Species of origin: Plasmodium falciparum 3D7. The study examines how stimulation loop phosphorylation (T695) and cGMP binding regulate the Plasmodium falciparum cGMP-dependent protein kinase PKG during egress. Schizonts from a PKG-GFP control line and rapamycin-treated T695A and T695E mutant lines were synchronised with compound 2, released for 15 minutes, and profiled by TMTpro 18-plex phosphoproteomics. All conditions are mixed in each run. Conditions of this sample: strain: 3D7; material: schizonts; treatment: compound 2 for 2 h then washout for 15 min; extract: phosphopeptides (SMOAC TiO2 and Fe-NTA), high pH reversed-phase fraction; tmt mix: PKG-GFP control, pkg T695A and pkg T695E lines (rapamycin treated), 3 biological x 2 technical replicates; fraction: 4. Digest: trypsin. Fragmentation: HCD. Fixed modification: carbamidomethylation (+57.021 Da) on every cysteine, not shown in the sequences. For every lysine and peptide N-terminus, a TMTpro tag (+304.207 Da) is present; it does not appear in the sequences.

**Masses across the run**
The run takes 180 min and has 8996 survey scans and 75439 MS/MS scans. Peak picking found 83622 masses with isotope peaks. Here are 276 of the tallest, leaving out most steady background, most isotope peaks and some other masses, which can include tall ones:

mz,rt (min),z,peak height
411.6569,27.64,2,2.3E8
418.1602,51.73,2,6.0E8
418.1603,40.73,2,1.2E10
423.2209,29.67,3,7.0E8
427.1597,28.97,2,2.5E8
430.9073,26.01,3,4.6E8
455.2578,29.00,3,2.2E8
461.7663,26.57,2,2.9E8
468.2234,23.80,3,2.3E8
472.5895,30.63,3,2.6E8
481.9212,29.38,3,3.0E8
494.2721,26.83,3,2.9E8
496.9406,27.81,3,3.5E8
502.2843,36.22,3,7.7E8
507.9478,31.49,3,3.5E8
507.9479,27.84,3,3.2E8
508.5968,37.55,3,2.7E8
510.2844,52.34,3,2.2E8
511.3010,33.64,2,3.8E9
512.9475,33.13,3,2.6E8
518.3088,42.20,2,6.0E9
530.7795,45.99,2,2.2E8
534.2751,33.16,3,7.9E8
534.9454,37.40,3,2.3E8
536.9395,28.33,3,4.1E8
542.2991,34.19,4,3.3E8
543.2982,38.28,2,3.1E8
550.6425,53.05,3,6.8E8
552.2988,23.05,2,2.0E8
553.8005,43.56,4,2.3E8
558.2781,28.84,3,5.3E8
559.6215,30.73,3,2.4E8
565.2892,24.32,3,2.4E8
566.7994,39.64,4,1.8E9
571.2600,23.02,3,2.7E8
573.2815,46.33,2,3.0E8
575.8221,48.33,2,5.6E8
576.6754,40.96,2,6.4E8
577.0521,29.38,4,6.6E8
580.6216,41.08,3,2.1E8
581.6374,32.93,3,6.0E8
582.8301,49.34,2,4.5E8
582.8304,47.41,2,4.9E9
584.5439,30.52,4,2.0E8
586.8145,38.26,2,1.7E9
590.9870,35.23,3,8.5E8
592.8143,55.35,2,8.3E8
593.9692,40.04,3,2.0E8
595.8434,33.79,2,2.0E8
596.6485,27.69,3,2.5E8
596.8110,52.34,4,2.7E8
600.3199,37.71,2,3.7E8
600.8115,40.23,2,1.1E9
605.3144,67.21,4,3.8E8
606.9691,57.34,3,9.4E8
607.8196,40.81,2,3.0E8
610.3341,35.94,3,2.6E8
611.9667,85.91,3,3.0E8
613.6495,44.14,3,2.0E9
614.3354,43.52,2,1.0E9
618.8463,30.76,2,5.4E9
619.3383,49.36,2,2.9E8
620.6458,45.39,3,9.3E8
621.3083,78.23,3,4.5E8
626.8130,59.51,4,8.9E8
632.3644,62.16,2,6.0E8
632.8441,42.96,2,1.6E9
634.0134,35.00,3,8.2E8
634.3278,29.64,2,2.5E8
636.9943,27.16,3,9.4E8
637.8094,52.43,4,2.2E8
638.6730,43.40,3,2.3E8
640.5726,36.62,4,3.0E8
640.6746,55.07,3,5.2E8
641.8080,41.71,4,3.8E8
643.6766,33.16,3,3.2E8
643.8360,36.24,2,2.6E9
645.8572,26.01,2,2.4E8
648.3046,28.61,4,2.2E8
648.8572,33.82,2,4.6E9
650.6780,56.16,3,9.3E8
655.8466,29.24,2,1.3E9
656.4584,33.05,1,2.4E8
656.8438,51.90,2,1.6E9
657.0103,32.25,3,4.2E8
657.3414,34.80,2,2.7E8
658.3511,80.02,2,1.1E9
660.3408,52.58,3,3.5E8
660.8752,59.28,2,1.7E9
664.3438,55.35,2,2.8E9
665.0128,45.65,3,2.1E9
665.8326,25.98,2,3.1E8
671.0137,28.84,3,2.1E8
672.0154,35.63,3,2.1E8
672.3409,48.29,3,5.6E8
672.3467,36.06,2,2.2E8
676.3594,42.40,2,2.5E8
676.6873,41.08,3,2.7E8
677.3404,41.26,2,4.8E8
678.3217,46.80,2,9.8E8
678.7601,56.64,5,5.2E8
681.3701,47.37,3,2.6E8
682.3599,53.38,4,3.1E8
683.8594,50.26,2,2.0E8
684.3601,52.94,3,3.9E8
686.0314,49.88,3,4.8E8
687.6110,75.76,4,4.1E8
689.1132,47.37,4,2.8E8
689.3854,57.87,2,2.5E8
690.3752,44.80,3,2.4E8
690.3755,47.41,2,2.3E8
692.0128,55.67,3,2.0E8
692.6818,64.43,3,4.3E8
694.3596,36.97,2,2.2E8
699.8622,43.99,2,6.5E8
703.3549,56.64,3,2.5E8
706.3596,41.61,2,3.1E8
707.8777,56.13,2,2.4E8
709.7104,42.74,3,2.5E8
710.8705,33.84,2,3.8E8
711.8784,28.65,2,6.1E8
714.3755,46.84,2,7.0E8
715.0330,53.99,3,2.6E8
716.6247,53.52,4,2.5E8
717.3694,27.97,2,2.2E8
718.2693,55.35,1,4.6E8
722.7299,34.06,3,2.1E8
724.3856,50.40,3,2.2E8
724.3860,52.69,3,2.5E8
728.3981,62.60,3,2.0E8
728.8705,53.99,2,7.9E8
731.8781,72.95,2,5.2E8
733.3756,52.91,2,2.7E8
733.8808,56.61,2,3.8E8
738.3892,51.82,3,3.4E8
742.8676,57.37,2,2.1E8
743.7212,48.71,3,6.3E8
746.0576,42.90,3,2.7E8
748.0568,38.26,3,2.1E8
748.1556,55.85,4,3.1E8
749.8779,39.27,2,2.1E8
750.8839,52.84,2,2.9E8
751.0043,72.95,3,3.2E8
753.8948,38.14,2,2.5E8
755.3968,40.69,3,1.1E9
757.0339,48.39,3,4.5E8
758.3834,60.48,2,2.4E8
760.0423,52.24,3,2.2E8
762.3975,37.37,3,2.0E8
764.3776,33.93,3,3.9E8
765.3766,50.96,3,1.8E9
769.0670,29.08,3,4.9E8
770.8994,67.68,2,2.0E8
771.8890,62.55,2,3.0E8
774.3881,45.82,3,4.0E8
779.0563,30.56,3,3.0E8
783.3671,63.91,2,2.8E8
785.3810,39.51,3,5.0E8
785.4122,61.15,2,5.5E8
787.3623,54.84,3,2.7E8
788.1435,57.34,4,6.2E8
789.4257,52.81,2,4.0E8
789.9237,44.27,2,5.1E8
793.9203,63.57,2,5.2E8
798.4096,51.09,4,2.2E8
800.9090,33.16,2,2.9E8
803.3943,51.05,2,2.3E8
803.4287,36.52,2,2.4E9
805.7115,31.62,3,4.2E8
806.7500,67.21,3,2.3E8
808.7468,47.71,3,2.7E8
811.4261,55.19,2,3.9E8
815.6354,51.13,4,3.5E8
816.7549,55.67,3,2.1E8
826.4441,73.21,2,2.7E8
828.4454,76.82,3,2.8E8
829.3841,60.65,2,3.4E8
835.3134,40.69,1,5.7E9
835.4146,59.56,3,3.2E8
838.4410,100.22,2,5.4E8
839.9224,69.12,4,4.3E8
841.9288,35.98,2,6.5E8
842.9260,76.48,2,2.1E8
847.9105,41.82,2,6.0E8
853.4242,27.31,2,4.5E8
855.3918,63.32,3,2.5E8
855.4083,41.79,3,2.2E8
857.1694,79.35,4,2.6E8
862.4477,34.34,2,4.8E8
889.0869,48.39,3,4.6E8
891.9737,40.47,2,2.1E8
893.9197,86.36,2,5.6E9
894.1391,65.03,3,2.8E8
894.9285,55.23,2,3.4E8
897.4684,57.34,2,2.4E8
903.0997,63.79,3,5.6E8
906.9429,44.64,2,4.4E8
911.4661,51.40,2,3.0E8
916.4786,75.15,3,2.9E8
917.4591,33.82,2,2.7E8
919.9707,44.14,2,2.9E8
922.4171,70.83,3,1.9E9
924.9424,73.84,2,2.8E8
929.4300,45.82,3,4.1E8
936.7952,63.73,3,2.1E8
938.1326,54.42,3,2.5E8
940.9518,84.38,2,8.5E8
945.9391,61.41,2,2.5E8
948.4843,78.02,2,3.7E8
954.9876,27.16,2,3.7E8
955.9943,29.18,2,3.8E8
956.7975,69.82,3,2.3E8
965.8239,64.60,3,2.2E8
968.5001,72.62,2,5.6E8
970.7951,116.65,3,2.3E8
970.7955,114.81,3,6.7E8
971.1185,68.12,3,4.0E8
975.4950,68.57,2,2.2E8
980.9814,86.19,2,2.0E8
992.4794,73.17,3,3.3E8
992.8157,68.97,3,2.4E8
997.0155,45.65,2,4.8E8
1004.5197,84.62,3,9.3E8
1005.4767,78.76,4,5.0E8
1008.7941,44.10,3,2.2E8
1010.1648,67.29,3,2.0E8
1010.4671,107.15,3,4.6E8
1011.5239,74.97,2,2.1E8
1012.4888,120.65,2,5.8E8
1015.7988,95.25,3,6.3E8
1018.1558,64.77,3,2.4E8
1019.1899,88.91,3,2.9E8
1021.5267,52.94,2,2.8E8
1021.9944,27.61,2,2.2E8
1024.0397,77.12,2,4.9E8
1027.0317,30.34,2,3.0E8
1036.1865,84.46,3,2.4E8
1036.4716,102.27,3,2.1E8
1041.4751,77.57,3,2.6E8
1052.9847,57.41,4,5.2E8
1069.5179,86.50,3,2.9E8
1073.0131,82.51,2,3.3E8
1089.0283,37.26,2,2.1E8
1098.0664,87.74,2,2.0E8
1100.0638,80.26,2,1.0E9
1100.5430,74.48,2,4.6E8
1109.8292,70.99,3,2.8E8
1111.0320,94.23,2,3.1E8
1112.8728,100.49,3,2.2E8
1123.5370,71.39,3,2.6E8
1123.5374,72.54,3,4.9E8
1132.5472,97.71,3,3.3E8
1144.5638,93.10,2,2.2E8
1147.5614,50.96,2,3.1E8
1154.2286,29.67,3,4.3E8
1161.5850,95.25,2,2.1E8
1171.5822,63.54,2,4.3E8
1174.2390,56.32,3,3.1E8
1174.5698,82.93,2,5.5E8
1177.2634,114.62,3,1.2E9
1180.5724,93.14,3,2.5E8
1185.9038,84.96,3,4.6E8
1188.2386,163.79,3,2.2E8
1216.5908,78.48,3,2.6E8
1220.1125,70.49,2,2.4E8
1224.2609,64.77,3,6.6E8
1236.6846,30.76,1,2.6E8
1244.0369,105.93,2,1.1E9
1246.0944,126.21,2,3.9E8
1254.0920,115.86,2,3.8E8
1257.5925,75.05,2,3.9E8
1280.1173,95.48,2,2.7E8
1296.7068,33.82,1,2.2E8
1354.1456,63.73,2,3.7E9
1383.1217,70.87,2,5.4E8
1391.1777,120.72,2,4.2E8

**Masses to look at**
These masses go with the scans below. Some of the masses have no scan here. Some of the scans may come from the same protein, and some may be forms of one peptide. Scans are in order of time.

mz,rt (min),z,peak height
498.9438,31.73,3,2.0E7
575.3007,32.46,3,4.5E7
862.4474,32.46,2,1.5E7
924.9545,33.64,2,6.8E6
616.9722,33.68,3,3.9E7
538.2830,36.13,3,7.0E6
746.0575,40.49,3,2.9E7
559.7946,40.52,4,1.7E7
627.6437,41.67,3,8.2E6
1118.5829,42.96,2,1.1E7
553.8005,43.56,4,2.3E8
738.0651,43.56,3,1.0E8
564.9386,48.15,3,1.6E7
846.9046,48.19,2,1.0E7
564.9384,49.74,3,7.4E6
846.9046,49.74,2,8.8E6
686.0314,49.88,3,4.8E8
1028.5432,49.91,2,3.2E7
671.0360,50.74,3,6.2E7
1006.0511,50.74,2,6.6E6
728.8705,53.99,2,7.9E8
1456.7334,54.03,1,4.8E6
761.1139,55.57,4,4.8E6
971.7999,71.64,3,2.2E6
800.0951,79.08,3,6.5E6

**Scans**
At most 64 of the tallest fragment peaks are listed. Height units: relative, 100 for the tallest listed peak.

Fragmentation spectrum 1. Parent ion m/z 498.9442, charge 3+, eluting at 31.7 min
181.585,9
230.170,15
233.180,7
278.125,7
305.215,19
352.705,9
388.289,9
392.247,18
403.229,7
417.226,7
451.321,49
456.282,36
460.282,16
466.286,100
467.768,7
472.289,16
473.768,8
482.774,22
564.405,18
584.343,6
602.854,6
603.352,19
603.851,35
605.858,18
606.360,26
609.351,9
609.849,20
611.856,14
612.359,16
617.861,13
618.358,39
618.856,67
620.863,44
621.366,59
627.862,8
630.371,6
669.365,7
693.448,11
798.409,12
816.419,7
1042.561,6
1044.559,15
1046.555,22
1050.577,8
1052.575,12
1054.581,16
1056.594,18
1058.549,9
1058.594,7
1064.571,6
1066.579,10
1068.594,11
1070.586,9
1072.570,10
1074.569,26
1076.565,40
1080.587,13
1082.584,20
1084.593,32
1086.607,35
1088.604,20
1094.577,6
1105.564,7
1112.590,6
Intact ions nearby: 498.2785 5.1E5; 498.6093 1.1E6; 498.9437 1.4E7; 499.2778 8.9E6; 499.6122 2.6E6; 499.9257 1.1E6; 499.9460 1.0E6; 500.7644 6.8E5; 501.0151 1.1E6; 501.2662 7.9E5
Peak identities: y1 451.321, y2 564.405, y3 693.448, b1 392.247, y5-NH3 2+ 460.282, b4-H3PO4 2+ 352.705, b5-H3PO4 2+ 417.226, b6-H3PO4 2+ 473.768, precursor-H3PO4 3+ 466.286, tag ion 305.215
What it could be:
1. SS[+79.9663]SRELK (likely)
2. SSS[+79.9663]RELK (unlikely)

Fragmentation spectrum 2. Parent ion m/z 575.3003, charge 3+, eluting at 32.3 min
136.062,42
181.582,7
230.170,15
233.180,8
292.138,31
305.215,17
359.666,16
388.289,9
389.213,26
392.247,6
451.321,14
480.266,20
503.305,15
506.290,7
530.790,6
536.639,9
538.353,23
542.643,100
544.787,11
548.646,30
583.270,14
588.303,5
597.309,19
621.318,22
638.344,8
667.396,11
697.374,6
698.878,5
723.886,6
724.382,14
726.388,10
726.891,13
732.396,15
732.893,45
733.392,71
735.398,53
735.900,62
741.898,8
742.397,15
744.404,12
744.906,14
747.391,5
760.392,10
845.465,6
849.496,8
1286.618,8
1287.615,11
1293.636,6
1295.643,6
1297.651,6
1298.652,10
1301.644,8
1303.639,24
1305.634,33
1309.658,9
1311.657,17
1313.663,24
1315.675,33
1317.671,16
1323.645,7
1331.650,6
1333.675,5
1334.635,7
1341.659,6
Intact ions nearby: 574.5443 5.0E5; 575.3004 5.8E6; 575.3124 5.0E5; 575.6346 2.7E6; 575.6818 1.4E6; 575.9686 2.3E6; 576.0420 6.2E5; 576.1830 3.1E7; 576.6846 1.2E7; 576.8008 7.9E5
Peak identities: y1 451.321, y2 538.353, y3 667.396, b1 392.247, b2 506.290, b3 621.318, b4 2+ 389.213, y5-H3PO4 849.496, y6-H3PO4 2+ 503.305, b4-NH3 760.392, b6-H3PO4 2+ 480.266, b7-H3PO4 2+ 544.787, b8-H3PO4 2+ 588.303, precursor-H3PO4 3+ 542.643, tag ion 305.215
What it could be:
1. SNDRLS[+79.9663]ESK (confident)

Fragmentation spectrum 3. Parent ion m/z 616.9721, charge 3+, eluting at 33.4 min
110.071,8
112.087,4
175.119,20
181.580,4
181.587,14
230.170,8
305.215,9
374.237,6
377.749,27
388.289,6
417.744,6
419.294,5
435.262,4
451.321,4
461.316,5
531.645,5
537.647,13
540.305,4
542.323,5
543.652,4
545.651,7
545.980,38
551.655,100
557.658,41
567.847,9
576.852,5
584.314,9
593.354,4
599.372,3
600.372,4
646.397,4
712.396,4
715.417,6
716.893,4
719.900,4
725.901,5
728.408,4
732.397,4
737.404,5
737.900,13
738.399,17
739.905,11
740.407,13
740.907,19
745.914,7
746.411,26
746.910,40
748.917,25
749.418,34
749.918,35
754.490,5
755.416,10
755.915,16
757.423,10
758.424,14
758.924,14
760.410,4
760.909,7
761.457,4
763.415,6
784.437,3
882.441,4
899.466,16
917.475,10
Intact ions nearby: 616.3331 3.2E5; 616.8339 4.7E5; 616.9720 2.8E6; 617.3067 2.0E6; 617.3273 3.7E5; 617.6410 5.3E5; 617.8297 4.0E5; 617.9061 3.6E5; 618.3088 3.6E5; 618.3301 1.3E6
Peak identities: y1 175.119, y3 754.490, y3 2+ 377.749, y4 2+ 435.262, b1 461.316, b3 646.397, b4-H3PO4 715.417, precursor-H3PO4 3+ 584.314, Imm-R-NH3 112.087, tag ion 305.215
What it could be:
1. RNAS[+79.9663]S[+79.9663]DFKR (probable)

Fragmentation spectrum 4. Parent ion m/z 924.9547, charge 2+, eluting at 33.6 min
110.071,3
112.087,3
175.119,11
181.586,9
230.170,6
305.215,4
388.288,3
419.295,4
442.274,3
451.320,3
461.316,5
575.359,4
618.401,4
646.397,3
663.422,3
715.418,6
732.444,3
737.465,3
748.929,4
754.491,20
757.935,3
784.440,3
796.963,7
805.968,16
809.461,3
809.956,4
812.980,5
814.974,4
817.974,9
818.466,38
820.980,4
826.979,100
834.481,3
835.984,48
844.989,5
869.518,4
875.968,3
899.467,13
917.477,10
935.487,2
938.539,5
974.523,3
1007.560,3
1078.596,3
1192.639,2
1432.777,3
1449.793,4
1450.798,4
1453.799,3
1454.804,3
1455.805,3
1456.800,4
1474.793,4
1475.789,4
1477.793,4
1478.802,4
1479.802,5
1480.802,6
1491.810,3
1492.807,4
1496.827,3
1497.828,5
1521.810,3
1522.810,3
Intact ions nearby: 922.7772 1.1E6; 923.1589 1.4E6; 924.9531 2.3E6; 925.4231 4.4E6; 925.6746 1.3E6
The same neutral mass as scan 3, in a different charge state and at about the same time. The peaks in common include scan 3's b1, b3, y1 and y3.
Peak identities: y1 175.119, y3 754.491, y4 869.518, b1 461.316, b2 575.359, b3 646.397, y3-NH3 737.465, y5-H3PO4 938.539, b4-H3PO4 715.418, a3 618.401, precursor-H3PO4 2+ 875.968, Imm-R-NH3 112.087, tag ion 305.215
What it could be:
1. RNAS[+79.9663]S[+79.9663]DFKR (probable)

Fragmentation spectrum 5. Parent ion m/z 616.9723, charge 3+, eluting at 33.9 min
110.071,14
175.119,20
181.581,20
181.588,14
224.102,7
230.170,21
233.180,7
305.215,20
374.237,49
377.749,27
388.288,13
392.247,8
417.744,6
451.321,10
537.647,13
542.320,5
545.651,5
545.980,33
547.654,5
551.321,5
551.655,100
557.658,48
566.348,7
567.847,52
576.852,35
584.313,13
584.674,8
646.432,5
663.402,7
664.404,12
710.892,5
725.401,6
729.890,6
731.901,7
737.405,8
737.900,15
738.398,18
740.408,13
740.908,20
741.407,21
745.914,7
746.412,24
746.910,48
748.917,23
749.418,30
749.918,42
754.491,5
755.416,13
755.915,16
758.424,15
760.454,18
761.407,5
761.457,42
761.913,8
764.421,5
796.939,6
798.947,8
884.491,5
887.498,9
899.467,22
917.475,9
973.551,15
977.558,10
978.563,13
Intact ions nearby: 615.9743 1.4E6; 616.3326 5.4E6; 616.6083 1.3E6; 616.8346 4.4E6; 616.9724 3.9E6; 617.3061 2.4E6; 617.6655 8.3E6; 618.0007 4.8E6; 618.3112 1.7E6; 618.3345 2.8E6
The same precursor as scan 3 and at about the same time. Recurring here: that scan's y1, y3 and y3 2+.
Peak identities: y1 175.119, y3 754.491, y3 2+ 377.749, precursor-H3PO4 3+ 584.313, tag ion 305.215
What it could be:
1. RNAS[+79.9663]S[+79.9663]DFKR (probable)

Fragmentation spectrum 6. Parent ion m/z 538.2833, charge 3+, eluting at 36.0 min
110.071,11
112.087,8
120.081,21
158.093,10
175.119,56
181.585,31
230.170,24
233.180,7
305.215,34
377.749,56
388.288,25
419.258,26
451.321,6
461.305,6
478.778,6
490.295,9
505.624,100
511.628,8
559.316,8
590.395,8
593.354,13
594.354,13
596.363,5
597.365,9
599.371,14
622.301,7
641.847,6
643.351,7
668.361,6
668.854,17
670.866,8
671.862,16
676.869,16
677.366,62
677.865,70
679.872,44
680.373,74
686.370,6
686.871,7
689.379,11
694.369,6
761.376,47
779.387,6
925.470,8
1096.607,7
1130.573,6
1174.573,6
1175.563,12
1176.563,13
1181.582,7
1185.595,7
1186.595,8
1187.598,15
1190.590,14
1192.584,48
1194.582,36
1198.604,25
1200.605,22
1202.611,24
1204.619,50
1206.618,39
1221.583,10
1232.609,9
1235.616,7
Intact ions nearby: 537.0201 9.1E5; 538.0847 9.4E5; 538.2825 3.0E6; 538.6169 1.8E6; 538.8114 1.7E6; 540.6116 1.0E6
Peak identities: y1 175.119, y3 2+ 377.749, y5 2+ 478.778, y7 1194.582, b1 419.258, b2 490.295, y1-NH3 158.093, y2-NH3 590.395, y7-H3PO4 1096.607, b3-H3PO4 559.316, b5-H3PO4 761.376, precursor-H3PO4 3+ 505.624, Imm-R-NH3 112.087, Imm-F 120.081, tag ion 305.215
What it could be:
1. NAS[+79.9663]SDFKR (probable)
2. NASS[+79.9663]DFKR (unlikely)

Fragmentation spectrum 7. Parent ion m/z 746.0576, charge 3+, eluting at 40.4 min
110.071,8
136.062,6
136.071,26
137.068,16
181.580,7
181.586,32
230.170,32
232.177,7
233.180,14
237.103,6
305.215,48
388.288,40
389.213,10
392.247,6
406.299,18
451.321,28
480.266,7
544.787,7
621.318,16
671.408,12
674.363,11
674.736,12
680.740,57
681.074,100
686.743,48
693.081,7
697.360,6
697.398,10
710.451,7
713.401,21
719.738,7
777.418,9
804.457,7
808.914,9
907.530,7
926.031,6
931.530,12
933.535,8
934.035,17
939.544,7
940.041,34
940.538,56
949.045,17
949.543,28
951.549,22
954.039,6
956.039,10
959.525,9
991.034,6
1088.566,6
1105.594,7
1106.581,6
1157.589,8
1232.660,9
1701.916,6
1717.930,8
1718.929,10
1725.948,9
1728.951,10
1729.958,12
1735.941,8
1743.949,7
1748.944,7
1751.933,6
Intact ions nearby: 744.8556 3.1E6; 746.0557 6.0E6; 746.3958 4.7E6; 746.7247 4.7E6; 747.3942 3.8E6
Compared with scan 2, this peptide measures about 512.27 Da heavier. Recurring here: scan 2's b1, b3, b4 2+ and y1.
Peak identities: y1 451.321, b1 392.247, b3 621.318, b4 777.418, b4 2+ 389.213, b6-H3PO4 959.525, b6-H3PO4 2+ 480.266, b7-H3PO4 1088.566, b7-H3PO4 2+ 544.787, precursor-H3PO4 3+ 713.401, tag ion 305.215
What it could be:
1. SNDRLS[+79.9663]ES[+79.9663]KK (probable)

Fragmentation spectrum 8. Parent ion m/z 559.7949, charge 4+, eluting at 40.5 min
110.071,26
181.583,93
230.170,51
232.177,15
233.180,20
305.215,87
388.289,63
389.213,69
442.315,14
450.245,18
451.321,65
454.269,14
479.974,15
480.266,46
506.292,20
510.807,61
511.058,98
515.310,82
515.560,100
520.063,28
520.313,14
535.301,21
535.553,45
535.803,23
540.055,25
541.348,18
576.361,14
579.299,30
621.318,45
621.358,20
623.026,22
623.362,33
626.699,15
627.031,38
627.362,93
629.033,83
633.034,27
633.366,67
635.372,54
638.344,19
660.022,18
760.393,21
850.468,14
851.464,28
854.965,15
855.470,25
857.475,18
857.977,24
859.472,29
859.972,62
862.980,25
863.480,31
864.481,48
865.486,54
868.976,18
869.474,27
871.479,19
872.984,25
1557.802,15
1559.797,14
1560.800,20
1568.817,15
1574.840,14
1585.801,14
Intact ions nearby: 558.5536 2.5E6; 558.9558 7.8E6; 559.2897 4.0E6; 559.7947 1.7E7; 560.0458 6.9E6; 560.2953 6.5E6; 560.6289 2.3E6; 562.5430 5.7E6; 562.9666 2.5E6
The same neutral mass as scan 7, in a different charge state and at about the same time. Shared peaks include scan 7's b3, b4 2+ and y1.
Peak identities: y1 451.321, y2 2+ 442.315, b2 506.292, b3 621.318, b4 2+ 389.213, y4-H3PO4 2+ 541.348, b4-NH3 760.393, b6-H3PO4 2+ 480.266, precursor-H3PO4 4+ 535.301, tag ion 305.215, precursor-H3PO4 4+ isotope 535.553, precursor-H3PO4 4+ 2nd isotope 535.803
What it could be:
1. SNDRLS[+79.9663]ES[+79.9663]KK (probable)

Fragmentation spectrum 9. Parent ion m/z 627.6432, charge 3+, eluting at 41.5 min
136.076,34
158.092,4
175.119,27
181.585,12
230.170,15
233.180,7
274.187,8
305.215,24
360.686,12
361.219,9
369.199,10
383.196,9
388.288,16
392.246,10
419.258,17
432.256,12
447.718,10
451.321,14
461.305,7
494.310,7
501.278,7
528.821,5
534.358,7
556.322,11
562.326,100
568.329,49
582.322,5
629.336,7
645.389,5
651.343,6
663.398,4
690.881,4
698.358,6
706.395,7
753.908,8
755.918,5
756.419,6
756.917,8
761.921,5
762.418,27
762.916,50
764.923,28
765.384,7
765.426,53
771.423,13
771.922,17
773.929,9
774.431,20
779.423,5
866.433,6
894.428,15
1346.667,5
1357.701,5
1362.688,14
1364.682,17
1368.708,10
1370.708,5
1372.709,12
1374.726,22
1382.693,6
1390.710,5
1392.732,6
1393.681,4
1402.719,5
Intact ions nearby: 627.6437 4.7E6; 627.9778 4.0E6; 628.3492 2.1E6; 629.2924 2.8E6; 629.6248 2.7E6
Peak identities: y1 175.119, y2 274.187, y3 361.219, y4 432.256, b1 392.246, b3 2+ 494.310, y1-NH3 158.092, y5-H3PO4 501.278, y6-H3PO4 629.336, b4-H3PO4 2+ 528.821, Imm-Y 136.076, tag ion 305.215
What it could be:
1. SYKS[+79.9663]QS[+79.9663]ASVR (probable)

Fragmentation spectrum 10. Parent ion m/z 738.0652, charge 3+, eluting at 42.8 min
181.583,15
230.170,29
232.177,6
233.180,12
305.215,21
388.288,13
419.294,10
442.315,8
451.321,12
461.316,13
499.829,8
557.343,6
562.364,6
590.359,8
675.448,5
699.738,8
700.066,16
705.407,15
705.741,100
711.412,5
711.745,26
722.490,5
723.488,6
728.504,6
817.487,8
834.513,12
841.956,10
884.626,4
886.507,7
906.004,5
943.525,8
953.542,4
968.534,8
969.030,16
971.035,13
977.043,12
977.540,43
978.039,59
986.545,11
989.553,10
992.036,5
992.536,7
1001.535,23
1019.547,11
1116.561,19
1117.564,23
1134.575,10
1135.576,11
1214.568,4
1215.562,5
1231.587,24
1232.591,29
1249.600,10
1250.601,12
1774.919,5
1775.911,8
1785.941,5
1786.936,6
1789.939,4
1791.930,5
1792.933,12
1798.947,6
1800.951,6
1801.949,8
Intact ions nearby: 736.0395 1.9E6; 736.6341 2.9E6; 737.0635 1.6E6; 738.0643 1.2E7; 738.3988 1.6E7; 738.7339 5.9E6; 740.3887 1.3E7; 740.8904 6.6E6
Peak identities: y1 451.321, y2 2+ 442.315, y3 2+ 499.829, y4 2+ 557.343, b1 461.316, b2 590.359, b4 817.487, b5-H3PO4 886.507, b6-H3PO4 1001.535, b7-H3PO4 1116.561, b8-H3PO4 1231.587, a2 562.364, a3 675.448, precursor-H3PO4 3+ 705.407, tag ion 305.215, b7-H3PO4 isotope 1117.564, b8-H3PO4 isotope 1232.591
What it could be:
1. RELNS[+79.9663]DDDKK (confident)

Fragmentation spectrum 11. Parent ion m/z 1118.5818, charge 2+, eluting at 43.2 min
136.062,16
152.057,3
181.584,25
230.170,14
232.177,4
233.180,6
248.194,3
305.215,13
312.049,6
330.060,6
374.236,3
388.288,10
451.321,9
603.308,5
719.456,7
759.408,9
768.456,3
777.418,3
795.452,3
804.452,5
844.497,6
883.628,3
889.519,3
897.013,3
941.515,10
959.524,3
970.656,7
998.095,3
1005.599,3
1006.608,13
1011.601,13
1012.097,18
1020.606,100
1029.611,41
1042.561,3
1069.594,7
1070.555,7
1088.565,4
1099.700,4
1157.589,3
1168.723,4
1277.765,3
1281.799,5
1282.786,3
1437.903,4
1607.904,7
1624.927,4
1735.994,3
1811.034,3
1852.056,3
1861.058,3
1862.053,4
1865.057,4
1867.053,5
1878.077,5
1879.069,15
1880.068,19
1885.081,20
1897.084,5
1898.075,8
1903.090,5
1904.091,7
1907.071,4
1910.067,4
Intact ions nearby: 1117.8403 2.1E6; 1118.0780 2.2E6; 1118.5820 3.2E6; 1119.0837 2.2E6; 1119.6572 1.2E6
Peak identities: y1 451.321, y2 883.628, y3 970.656, y4 1099.700, y5-H3PO4 1168.723, y6-H3PO4 1281.799, y7-H3PO4 1437.903, y7-H3PO4 2+ 719.456, b3-H3PO4 603.308, b4-H3PO4 759.408, precursor-H3PO4 2+ 1069.594, tag ion 305.215
What it could be:
1. S[+79.9663]NDRLS[+79.9663]ESKK (likely)
2. S[+79.9663]NDRLSES[+79.9663]KK (unlikely)

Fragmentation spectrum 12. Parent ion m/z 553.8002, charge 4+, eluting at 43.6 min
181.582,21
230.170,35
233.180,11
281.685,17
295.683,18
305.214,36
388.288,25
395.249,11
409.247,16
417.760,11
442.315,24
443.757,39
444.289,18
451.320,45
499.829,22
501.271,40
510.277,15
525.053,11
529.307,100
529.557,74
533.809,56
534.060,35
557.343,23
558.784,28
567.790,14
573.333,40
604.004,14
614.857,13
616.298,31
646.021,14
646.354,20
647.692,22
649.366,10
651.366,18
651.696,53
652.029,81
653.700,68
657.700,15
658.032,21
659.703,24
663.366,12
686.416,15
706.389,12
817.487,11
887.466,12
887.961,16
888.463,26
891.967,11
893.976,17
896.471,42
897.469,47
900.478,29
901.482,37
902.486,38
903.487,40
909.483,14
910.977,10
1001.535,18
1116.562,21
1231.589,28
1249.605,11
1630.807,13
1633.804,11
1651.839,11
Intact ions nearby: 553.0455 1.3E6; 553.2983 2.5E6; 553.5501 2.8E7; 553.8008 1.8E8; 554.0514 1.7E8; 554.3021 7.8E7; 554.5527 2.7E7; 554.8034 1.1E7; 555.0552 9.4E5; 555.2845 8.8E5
Same neutral mass as scan 10, in a different charge state. Recurring here: that scan's b4, y1, y2 2+, y3 2+ and y4 2+.
Peak identities: y1 451.320, y2 2+ 442.315, y3 2+ 499.829, y4 2+ 557.343, y5 2+ 614.857, b2 2+ 295.683, b4 817.487, b4 2+ 409.247, y6-H3PO4 2+ 649.366, y7-H3PO4 2+ 706.389, b2-NH3 573.333, b3-NH3 686.416, b5-H3PO4 2+ 443.757, b6-H3PO4 1001.535, b6-H3PO4 2+ 501.271, b7-H3PO4 1116.562, b7-H3PO4 2+ 558.784, b8-H3PO4 1231.589, b8-H3PO4 2+ 616.298, precursor-H3PO4 4+ 529.307, int. DDK 663.366, tag ion 305.214, precursor-H3PO4 4+ isotope 529.557
What it could be:
1. RELNS[+79.9663]DDDKK (confident)

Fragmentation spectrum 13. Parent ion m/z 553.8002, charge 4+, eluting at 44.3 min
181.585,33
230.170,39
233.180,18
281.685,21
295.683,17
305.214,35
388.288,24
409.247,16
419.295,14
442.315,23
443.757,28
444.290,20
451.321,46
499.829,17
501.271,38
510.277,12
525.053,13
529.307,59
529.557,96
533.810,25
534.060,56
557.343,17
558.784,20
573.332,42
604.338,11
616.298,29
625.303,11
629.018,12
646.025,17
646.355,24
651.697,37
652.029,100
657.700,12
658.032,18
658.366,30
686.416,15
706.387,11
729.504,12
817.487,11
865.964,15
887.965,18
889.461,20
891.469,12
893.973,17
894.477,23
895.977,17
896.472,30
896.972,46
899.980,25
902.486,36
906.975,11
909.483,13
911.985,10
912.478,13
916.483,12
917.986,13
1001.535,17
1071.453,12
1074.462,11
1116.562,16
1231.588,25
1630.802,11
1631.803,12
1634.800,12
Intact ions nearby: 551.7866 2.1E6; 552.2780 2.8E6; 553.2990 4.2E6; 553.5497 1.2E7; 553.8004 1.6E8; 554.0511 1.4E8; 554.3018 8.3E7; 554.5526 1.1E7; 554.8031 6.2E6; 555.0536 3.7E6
Same precursor as scan 12. Recurring here: that scan's b2 2+, b4, b4 2+, y1, y2 2+, y3 2+ and y4 2+.
Peak identities: y1 451.321, y2 2+ 442.315, y3 2+ 499.829, y4 2+ 557.343, b2 2+ 295.683, b4 817.487, b4 2+ 409.247, y7-H3PO4 2+ 706.387, b2-NH3 573.332, b3-NH3 686.416, b5-H3PO4 2+ 443.757, b6-H3PO4 1001.535, b6-H3PO4 2+ 501.271, b7-H3PO4 1116.562, b7-H3PO4 2+ 558.784, b8-H3PO4 1231.588, b8-H3PO4 2+ 616.298, precursor-H3PO4 4+ 529.307, tag ion 305.214, precursor-H3PO4 4+ isotope 529.557
What it could be:
1. RELNS[+79.9663]DDDKK (confident)

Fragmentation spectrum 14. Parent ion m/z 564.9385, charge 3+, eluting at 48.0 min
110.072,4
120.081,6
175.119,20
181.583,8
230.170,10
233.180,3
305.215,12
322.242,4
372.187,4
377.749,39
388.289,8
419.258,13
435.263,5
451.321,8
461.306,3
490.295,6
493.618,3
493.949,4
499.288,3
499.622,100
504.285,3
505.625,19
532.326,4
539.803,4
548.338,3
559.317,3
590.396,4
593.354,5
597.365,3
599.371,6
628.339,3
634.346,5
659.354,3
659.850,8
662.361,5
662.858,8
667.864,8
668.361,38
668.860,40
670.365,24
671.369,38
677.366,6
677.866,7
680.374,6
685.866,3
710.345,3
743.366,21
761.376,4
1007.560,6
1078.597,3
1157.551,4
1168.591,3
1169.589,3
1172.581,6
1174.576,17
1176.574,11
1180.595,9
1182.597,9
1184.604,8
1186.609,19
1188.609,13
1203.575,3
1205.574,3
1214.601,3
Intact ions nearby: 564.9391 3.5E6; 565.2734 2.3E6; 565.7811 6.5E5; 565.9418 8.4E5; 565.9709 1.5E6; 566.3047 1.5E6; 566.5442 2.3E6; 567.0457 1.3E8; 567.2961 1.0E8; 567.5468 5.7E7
Compared with scan 6, the neutral mass is about 79.97 Da heavier. The peaks in common include scan 6's b1, b2, y1 and y3 2+.
Peak identities: y1 175.119, y3 2+ 377.749, y4 2+ 435.263, b1 419.258, b2 490.295, y2-NH3 590.396, y7-H3PO4 1176.574, b3-H3PO4 559.317, Imm-F 120.081, tag ion 305.215
What it could be:
1. NAS[+79.9663]S[+79.9663]DFKR (confident)

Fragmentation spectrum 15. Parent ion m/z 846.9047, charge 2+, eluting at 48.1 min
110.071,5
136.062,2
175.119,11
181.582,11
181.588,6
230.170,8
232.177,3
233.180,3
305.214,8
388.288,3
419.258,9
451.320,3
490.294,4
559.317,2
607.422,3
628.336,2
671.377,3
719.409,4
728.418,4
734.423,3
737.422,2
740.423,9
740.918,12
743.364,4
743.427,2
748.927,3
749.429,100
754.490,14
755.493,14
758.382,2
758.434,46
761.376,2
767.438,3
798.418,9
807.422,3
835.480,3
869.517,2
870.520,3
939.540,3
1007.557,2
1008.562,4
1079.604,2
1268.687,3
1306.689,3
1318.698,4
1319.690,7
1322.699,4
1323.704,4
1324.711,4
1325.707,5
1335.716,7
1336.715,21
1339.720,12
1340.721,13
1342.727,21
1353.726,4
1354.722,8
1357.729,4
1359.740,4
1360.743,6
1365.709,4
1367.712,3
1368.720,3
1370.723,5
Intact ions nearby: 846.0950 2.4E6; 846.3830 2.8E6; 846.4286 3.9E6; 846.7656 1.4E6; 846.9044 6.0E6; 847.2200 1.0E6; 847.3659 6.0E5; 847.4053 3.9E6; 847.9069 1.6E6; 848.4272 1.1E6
The same neutral mass as scan 14, at another charge and at about the same time. Shared peaks include that scan's b1, b2 and y1.
Peak identities: y1 175.119, y2 607.422, y3 754.490, y4 869.517, b1 419.258, b2 490.294, b3-H3PO4 559.317, tag ion 305.214
What it could be:
1. NAS[+79.9663]S[+79.9663]DFKR (probable)

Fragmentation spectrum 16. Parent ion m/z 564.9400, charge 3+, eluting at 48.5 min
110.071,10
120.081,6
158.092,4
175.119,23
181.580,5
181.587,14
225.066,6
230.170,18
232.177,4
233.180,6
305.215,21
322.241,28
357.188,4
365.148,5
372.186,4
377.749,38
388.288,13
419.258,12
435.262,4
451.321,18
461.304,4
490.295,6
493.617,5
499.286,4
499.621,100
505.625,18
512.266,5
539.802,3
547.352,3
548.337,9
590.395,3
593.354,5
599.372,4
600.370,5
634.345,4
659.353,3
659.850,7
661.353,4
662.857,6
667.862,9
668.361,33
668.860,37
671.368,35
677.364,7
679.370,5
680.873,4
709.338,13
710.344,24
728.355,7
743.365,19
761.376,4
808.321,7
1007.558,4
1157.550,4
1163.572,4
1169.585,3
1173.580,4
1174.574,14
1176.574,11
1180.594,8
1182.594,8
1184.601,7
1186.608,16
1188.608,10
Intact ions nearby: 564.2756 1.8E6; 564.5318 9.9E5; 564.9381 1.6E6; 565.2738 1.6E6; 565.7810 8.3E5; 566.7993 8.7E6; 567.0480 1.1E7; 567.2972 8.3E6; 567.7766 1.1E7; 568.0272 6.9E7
Same neutral mass as scan 15, at another charge and at about the same time. The peaks in common include scan 15's b1, b2 and y1.
Peak identities: y1 175.119, y3 2+ 377.749, y4 2+ 435.262, b1 419.258, b2 490.295, y1-NH3 158.092, y2-NH3 590.395, y7-H3PO4 1176.574, Imm-F 120.081, tag ion 305.215
What it could be:
1. NAS[+79.9663]S[+79.9663]DFKR (probable)

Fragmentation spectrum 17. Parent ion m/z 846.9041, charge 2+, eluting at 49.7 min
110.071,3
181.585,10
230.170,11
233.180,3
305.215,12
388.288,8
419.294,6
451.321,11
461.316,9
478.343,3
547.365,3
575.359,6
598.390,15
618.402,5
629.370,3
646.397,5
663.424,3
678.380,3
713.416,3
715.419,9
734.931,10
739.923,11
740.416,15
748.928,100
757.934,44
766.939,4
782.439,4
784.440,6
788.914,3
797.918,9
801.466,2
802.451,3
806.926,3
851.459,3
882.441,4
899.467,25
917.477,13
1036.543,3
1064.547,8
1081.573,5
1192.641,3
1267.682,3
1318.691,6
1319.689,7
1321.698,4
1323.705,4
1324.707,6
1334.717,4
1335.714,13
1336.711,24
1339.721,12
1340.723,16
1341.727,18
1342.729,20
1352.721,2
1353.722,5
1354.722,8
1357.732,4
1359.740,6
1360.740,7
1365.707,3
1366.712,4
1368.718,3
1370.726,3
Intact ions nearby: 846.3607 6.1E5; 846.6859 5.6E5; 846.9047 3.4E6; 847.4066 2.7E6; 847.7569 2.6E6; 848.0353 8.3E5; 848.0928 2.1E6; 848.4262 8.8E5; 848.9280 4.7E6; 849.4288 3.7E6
Compared with scan 3, the neutral mass is about 156.10 Da lighter. The peaks in common include scan 3's b1 and b3. Moved by the same mass: that scan's y3 to 598.390 (y2 here).
Peak identities: y1 451.321, y2 598.390, y3 713.416, b1 461.316, b2 575.359, b3 646.397, y4-H3PO4 782.439, b3-NH3 629.370, b4-H3PO4 715.419, a2 547.365, a3 618.402, precursor-H3PO4 2+ 797.918, tag ion 305.215
What it could be:
1. RNAS[+79.9663]S[+79.9663]DFK (probable)

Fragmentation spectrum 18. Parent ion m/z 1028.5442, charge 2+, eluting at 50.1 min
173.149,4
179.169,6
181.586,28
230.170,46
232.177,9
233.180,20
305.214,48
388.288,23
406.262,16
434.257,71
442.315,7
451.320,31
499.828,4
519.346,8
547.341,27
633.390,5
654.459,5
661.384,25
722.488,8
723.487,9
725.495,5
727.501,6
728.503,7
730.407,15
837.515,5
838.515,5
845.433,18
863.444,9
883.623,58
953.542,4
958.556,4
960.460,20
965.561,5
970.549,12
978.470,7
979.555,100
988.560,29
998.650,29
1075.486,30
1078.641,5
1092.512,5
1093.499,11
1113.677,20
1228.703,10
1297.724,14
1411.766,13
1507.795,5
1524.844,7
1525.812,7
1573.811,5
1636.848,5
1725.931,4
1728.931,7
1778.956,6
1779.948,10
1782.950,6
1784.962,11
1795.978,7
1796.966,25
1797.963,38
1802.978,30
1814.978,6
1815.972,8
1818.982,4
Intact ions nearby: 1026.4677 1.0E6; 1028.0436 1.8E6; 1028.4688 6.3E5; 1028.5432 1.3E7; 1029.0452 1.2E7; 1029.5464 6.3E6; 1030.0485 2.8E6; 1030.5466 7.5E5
Relative to scan 10, the neutral mass is about 156.10 Da lighter. Recurring here: that scan's y1. Shifted by that mass: that scan's b2 to 434.257 (b1 here), b4 to 661.384 (b3 here).
Peak identities: y1 451.320, y2 883.623, y3 998.650, y4 1113.677, y5 1228.703, b1 434.257, b2 547.341, b3 661.384, y6-H3PO4 1297.724, y7-H3PO4 1411.766, y8-H3PO4 1524.844, b4-H3PO4 730.407, b5-H3PO4 845.433, b6-H3PO4 960.460, b7-H3PO4 1075.486, b8-H3PO4 1507.795, a1 406.262, a2 519.346, a3 633.390, precursor-H3PO4 2+ 979.555, tag ion 305.214
What it could be:
1. ELNS[+79.9663]DDDKK (confident)

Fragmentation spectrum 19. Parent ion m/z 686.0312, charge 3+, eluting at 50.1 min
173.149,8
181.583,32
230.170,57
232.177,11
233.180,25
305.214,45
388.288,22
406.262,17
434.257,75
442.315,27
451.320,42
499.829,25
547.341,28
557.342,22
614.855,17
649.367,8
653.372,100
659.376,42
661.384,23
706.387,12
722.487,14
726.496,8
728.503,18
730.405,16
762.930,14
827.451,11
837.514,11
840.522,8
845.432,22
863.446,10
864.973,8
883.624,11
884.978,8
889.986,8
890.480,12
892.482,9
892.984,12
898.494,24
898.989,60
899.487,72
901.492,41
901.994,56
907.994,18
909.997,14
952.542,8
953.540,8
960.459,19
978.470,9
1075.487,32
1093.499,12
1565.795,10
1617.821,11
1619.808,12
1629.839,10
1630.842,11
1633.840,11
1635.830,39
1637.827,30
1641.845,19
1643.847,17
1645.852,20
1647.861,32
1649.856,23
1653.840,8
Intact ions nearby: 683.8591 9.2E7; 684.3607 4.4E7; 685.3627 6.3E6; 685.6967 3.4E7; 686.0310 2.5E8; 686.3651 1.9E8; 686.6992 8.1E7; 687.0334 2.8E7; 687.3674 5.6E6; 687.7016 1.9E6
Same neutral mass as scan 18, at another charge and at about the same time. The peaks in common include scan 18's b1, b2, b3, y1 and y2.
Peak identities: y1 451.320, y2 883.624, y2 2+ 442.315, y3 2+ 499.829, y4 2+ 557.342, y5 2+ 614.855, b1 434.257, b2 547.341, b3 661.384, y6-H3PO4 2+ 649.367, y7-H3PO4 2+ 706.387, y8-H3PO4 2+ 762.930, b4-H3PO4 730.405, b5-H3PO4 845.432, b6-H3PO4 960.459, b7-H3PO4 1075.487, a1 406.262, precursor-H3PO4 3+ 653.372, tag ion 305.214
What it could be:
1. ELNS[+79.9663]DDDKK (confident)

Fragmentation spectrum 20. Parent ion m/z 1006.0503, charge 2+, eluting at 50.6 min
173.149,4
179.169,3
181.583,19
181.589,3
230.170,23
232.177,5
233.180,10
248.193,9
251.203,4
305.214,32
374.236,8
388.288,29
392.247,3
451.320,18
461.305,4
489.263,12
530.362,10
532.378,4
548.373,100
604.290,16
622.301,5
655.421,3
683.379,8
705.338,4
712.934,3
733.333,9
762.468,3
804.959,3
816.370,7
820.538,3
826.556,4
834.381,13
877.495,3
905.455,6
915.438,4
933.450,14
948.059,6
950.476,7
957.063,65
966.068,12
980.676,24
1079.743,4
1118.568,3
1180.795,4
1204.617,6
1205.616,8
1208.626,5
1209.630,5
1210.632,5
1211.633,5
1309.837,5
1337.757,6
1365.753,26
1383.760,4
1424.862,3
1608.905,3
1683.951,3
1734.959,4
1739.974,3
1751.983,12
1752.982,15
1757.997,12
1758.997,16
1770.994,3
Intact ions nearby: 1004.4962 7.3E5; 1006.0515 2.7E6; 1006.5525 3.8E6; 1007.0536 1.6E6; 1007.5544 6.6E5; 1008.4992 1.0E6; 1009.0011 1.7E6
Peak identities: y1 451.320, y2 548.373, y3 980.676, y4 1079.743, y5 1180.795, y6 1309.837, y6 2+ 655.421, y7 1424.862, y7 2+ 712.934, y2-H2O 530.362, b2-H3PO4 489.263, b3-H3PO4 604.290, b4-H3PO4 733.333, b5-H3PO4 834.381, b6-H3PO4 933.450, b7-H3PO4 1365.753, b7-H3PO4 2+ 683.379, precursor-H3PO4 2+ 957.063, int. VK 532.378, int. ETVK 762.468, tag ion 305.214
What it could be:
1. S[+79.9663]DDETVKPK (confident)

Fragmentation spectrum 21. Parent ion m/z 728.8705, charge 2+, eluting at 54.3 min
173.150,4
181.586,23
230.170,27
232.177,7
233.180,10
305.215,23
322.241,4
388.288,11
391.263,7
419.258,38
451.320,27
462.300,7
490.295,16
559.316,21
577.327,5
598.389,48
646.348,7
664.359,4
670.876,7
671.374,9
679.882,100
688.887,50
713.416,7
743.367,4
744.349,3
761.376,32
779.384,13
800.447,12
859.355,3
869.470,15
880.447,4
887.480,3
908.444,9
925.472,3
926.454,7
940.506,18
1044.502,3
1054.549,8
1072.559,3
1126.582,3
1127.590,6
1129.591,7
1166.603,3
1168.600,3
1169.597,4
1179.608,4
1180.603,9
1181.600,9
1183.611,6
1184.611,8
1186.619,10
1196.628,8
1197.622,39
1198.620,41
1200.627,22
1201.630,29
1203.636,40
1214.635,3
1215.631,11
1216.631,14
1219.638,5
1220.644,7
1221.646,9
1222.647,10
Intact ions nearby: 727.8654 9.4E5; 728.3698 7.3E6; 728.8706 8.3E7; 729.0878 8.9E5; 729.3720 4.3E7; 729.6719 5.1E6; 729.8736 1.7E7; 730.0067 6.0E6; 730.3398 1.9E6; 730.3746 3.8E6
Against scan 17, this peptide measures about 236.07 Da lighter. Shared peaks include that scan's y1, y2 and y3.
Peak identities: y1 451.320, y2 598.389, y3 713.416, y4 800.447, b1 419.258, b2 490.295, b5 859.355, y5-H3PO4 869.470, y6-H3PO4 940.506, b3-H3PO4 559.316, b4-H3PO4 646.348, b5-H3PO4 761.376, b6-H3PO4 908.444, a1 391.263, a2 462.300, precursor-H3PO4 2+ 679.882, tag ion 305.215
What it could be:
1. NAS[+79.9663]SDFK (likely)
2. NASS[+79.9663]DFK (unlikely)

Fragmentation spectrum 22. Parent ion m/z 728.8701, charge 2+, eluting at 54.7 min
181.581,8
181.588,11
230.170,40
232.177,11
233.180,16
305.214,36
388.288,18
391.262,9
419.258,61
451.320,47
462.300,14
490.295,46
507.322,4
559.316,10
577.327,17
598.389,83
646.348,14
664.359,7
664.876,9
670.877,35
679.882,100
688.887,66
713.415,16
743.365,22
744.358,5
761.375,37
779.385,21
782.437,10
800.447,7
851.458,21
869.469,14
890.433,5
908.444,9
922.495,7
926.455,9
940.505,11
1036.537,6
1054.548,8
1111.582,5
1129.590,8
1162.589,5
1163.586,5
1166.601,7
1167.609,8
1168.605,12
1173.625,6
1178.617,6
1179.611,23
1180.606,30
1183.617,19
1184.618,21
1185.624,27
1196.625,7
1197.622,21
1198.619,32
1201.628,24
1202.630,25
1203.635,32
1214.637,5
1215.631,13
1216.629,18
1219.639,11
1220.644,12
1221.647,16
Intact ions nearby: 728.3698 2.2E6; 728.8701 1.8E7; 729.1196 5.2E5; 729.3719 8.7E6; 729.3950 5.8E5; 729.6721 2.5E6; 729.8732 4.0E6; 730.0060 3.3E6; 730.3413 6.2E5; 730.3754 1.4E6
Relative to scan 17, this peptide measures about 236.07 Da lighter. Recurring here: that scan's y1, y2 and y3.
Peak identities: y1 451.320, y2 598.389, y3 713.415, b1 419.258, b2 490.295, b3 577.327, y4-H3PO4 782.437, y5-H3PO4 869.469, y6-H3PO4 940.505, b3-H2O 559.316, b4-H3PO4 646.348, b5-H3PO4 761.375, b6-H3PO4 908.444, a1 391.262, a2 462.300, precursor-H3PO4 2+ 679.882, tag ion 305.214
What it could be:
1. NASS[+79.9663]DFK (probable)
2. NAS[+79.9663]SDFK (unlikely)

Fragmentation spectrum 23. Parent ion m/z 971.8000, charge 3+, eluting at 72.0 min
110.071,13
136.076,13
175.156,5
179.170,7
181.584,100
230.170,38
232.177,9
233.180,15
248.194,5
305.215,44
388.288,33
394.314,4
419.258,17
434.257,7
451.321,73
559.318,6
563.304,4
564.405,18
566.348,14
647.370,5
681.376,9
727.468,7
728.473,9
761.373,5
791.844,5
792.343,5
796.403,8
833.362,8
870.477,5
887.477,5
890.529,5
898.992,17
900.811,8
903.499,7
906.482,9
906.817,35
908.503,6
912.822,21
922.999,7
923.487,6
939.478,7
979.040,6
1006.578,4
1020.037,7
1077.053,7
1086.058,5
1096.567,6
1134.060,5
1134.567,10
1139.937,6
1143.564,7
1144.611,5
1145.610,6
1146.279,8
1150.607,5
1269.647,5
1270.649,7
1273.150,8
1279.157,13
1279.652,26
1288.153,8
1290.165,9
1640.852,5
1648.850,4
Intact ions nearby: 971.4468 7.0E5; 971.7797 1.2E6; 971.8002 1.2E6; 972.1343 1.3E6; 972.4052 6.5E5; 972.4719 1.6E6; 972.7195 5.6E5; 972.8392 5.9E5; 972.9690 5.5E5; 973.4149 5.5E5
Peak identities: y1 451.321, y2 566.348, y3 681.376, y4 796.403, b1 419.258, y11-H3PO4 2+ 979.040, b3-H3PO4 559.318, b5-H3PO4 761.373, tag ion 305.215
What it could be:
1. NAS[+79.9663]SDFKRELNS[+79.9663]DDDK (likely)
2. NASS[+79.9663]DFKRELNS[+79.9663]DDDK (unlikely)

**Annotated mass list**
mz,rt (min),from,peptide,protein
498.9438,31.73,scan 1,SS[+79.9663]SRELK (site uncertain),Serine/arginine-rich splicing factor 4 (Q8IJI0)
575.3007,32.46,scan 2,SNDRLS[+79.9663]ESK,Serine/arginine-rich splicing factor 4 (Q8IJI0)
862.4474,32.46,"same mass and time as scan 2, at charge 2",SNDRLS[+79.9663]ESK,Serine/arginine-rich splicing factor 4 (Q8IJI0)
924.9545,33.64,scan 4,RNAS[+79.9663]S[+79.9663]DFKR,Serine/arginine-rich splicing factor 4 (Q8IJI0)
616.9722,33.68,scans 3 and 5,RNAS[+79.9663]S[+79.9663]DFKR,Serine/arginine-rich splicing factor 4 (Q8IJI0)
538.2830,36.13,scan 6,NAS[+79.9663]SDFKR (site uncertain),Serine/arginine-rich splicing factor 4 (Q8IJI0)
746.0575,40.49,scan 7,SNDRLS[+79.9663]ES[+79.9663]KK,Serine/arginine-rich splicing factor 4 (Q8IJI0)
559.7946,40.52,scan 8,SNDRLS[+79.9663]ES[+79.9663]KK,Serine/arginine-rich splicing factor 4 (Q8IJI0)
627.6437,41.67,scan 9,SYKS[+79.9663]QS[+79.9663]ASVR,Serine/arginine-rich splicing factor 4 (Q8IJI0)
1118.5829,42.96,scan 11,S[+79.9663]NDRLS[+79.9663]ESKK (site uncertain),Serine/arginine-rich splicing factor 4 (Q8IJI0)
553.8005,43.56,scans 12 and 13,RELNS[+79.9663]DDDKK,Serine/arginine-rich splicing factor 4 (Q8IJI0)
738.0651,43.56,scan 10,RELNS[+79.9663]DDDKK,Serine/arginine-rich splicing factor 4 (Q8IJI0)
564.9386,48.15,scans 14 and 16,NAS[+79.9663]S[+79.9663]DFKR,Serine/arginine-rich splicing factor 4 (Q8IJI0)
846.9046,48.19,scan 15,NAS[+79.9663]S[+79.9663]DFKR,Serine/arginine-rich splicing factor 4 (Q8IJI0)
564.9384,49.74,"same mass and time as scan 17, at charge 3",RNAS[+79.9663]S[+79.9663]DFK,Serine/arginine-rich splicing factor 4 (Q8IJI0)
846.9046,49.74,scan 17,RNAS[+79.9663]S[+79.9663]DFK,Serine/arginine-rich splicing factor 4 (Q8IJI0)
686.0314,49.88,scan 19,ELNS[+79.9663]DDDKK,Serine/arginine-rich splicing factor 4 (Q8IJI0)
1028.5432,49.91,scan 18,ELNS[+79.9663]DDDKK,Serine/arginine-rich splicing factor 4 (Q8IJI0)
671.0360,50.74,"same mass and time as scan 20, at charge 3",S[+79.9663]DDETVKPK,Serine/arginine-rich splicing factor 4 (Q8IJI0)
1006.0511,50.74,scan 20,S[+79.9663]DDETVKPK,Serine/arginine-rich splicing factor 4 (Q8IJI0)
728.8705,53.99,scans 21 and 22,NASS[+79.9663]DFK (site uncertain),Serine/arginine-rich splicing factor 4 (Q8IJI0)
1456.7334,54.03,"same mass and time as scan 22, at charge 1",NASS[+79.9663]DFK (site uncertain),Serine/arginine-rich splicing factor 4 (Q8IJI0)
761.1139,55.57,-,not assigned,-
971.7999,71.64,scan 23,NAS[+79.9663]SDFKRELNS[+79.9663]DDDK (site uncertain),Serine/arginine-rich splicing factor 4 (Q8IJI0)
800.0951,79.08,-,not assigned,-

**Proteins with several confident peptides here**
- Scans 1, 2, 3, 4, 5, 6, 7, 8, 9, 10, 11, 12, 13, 14, 15, 16, 17, 18, 19, 20, 21, 22 and 23: 12 peptides of Serine/arginine-rich splicing factor 4 (PF3D7_1022400, Q8IJI0). These scans cover residues 365-382, 399-405, 410-429 and 438-446 of its 538 residues.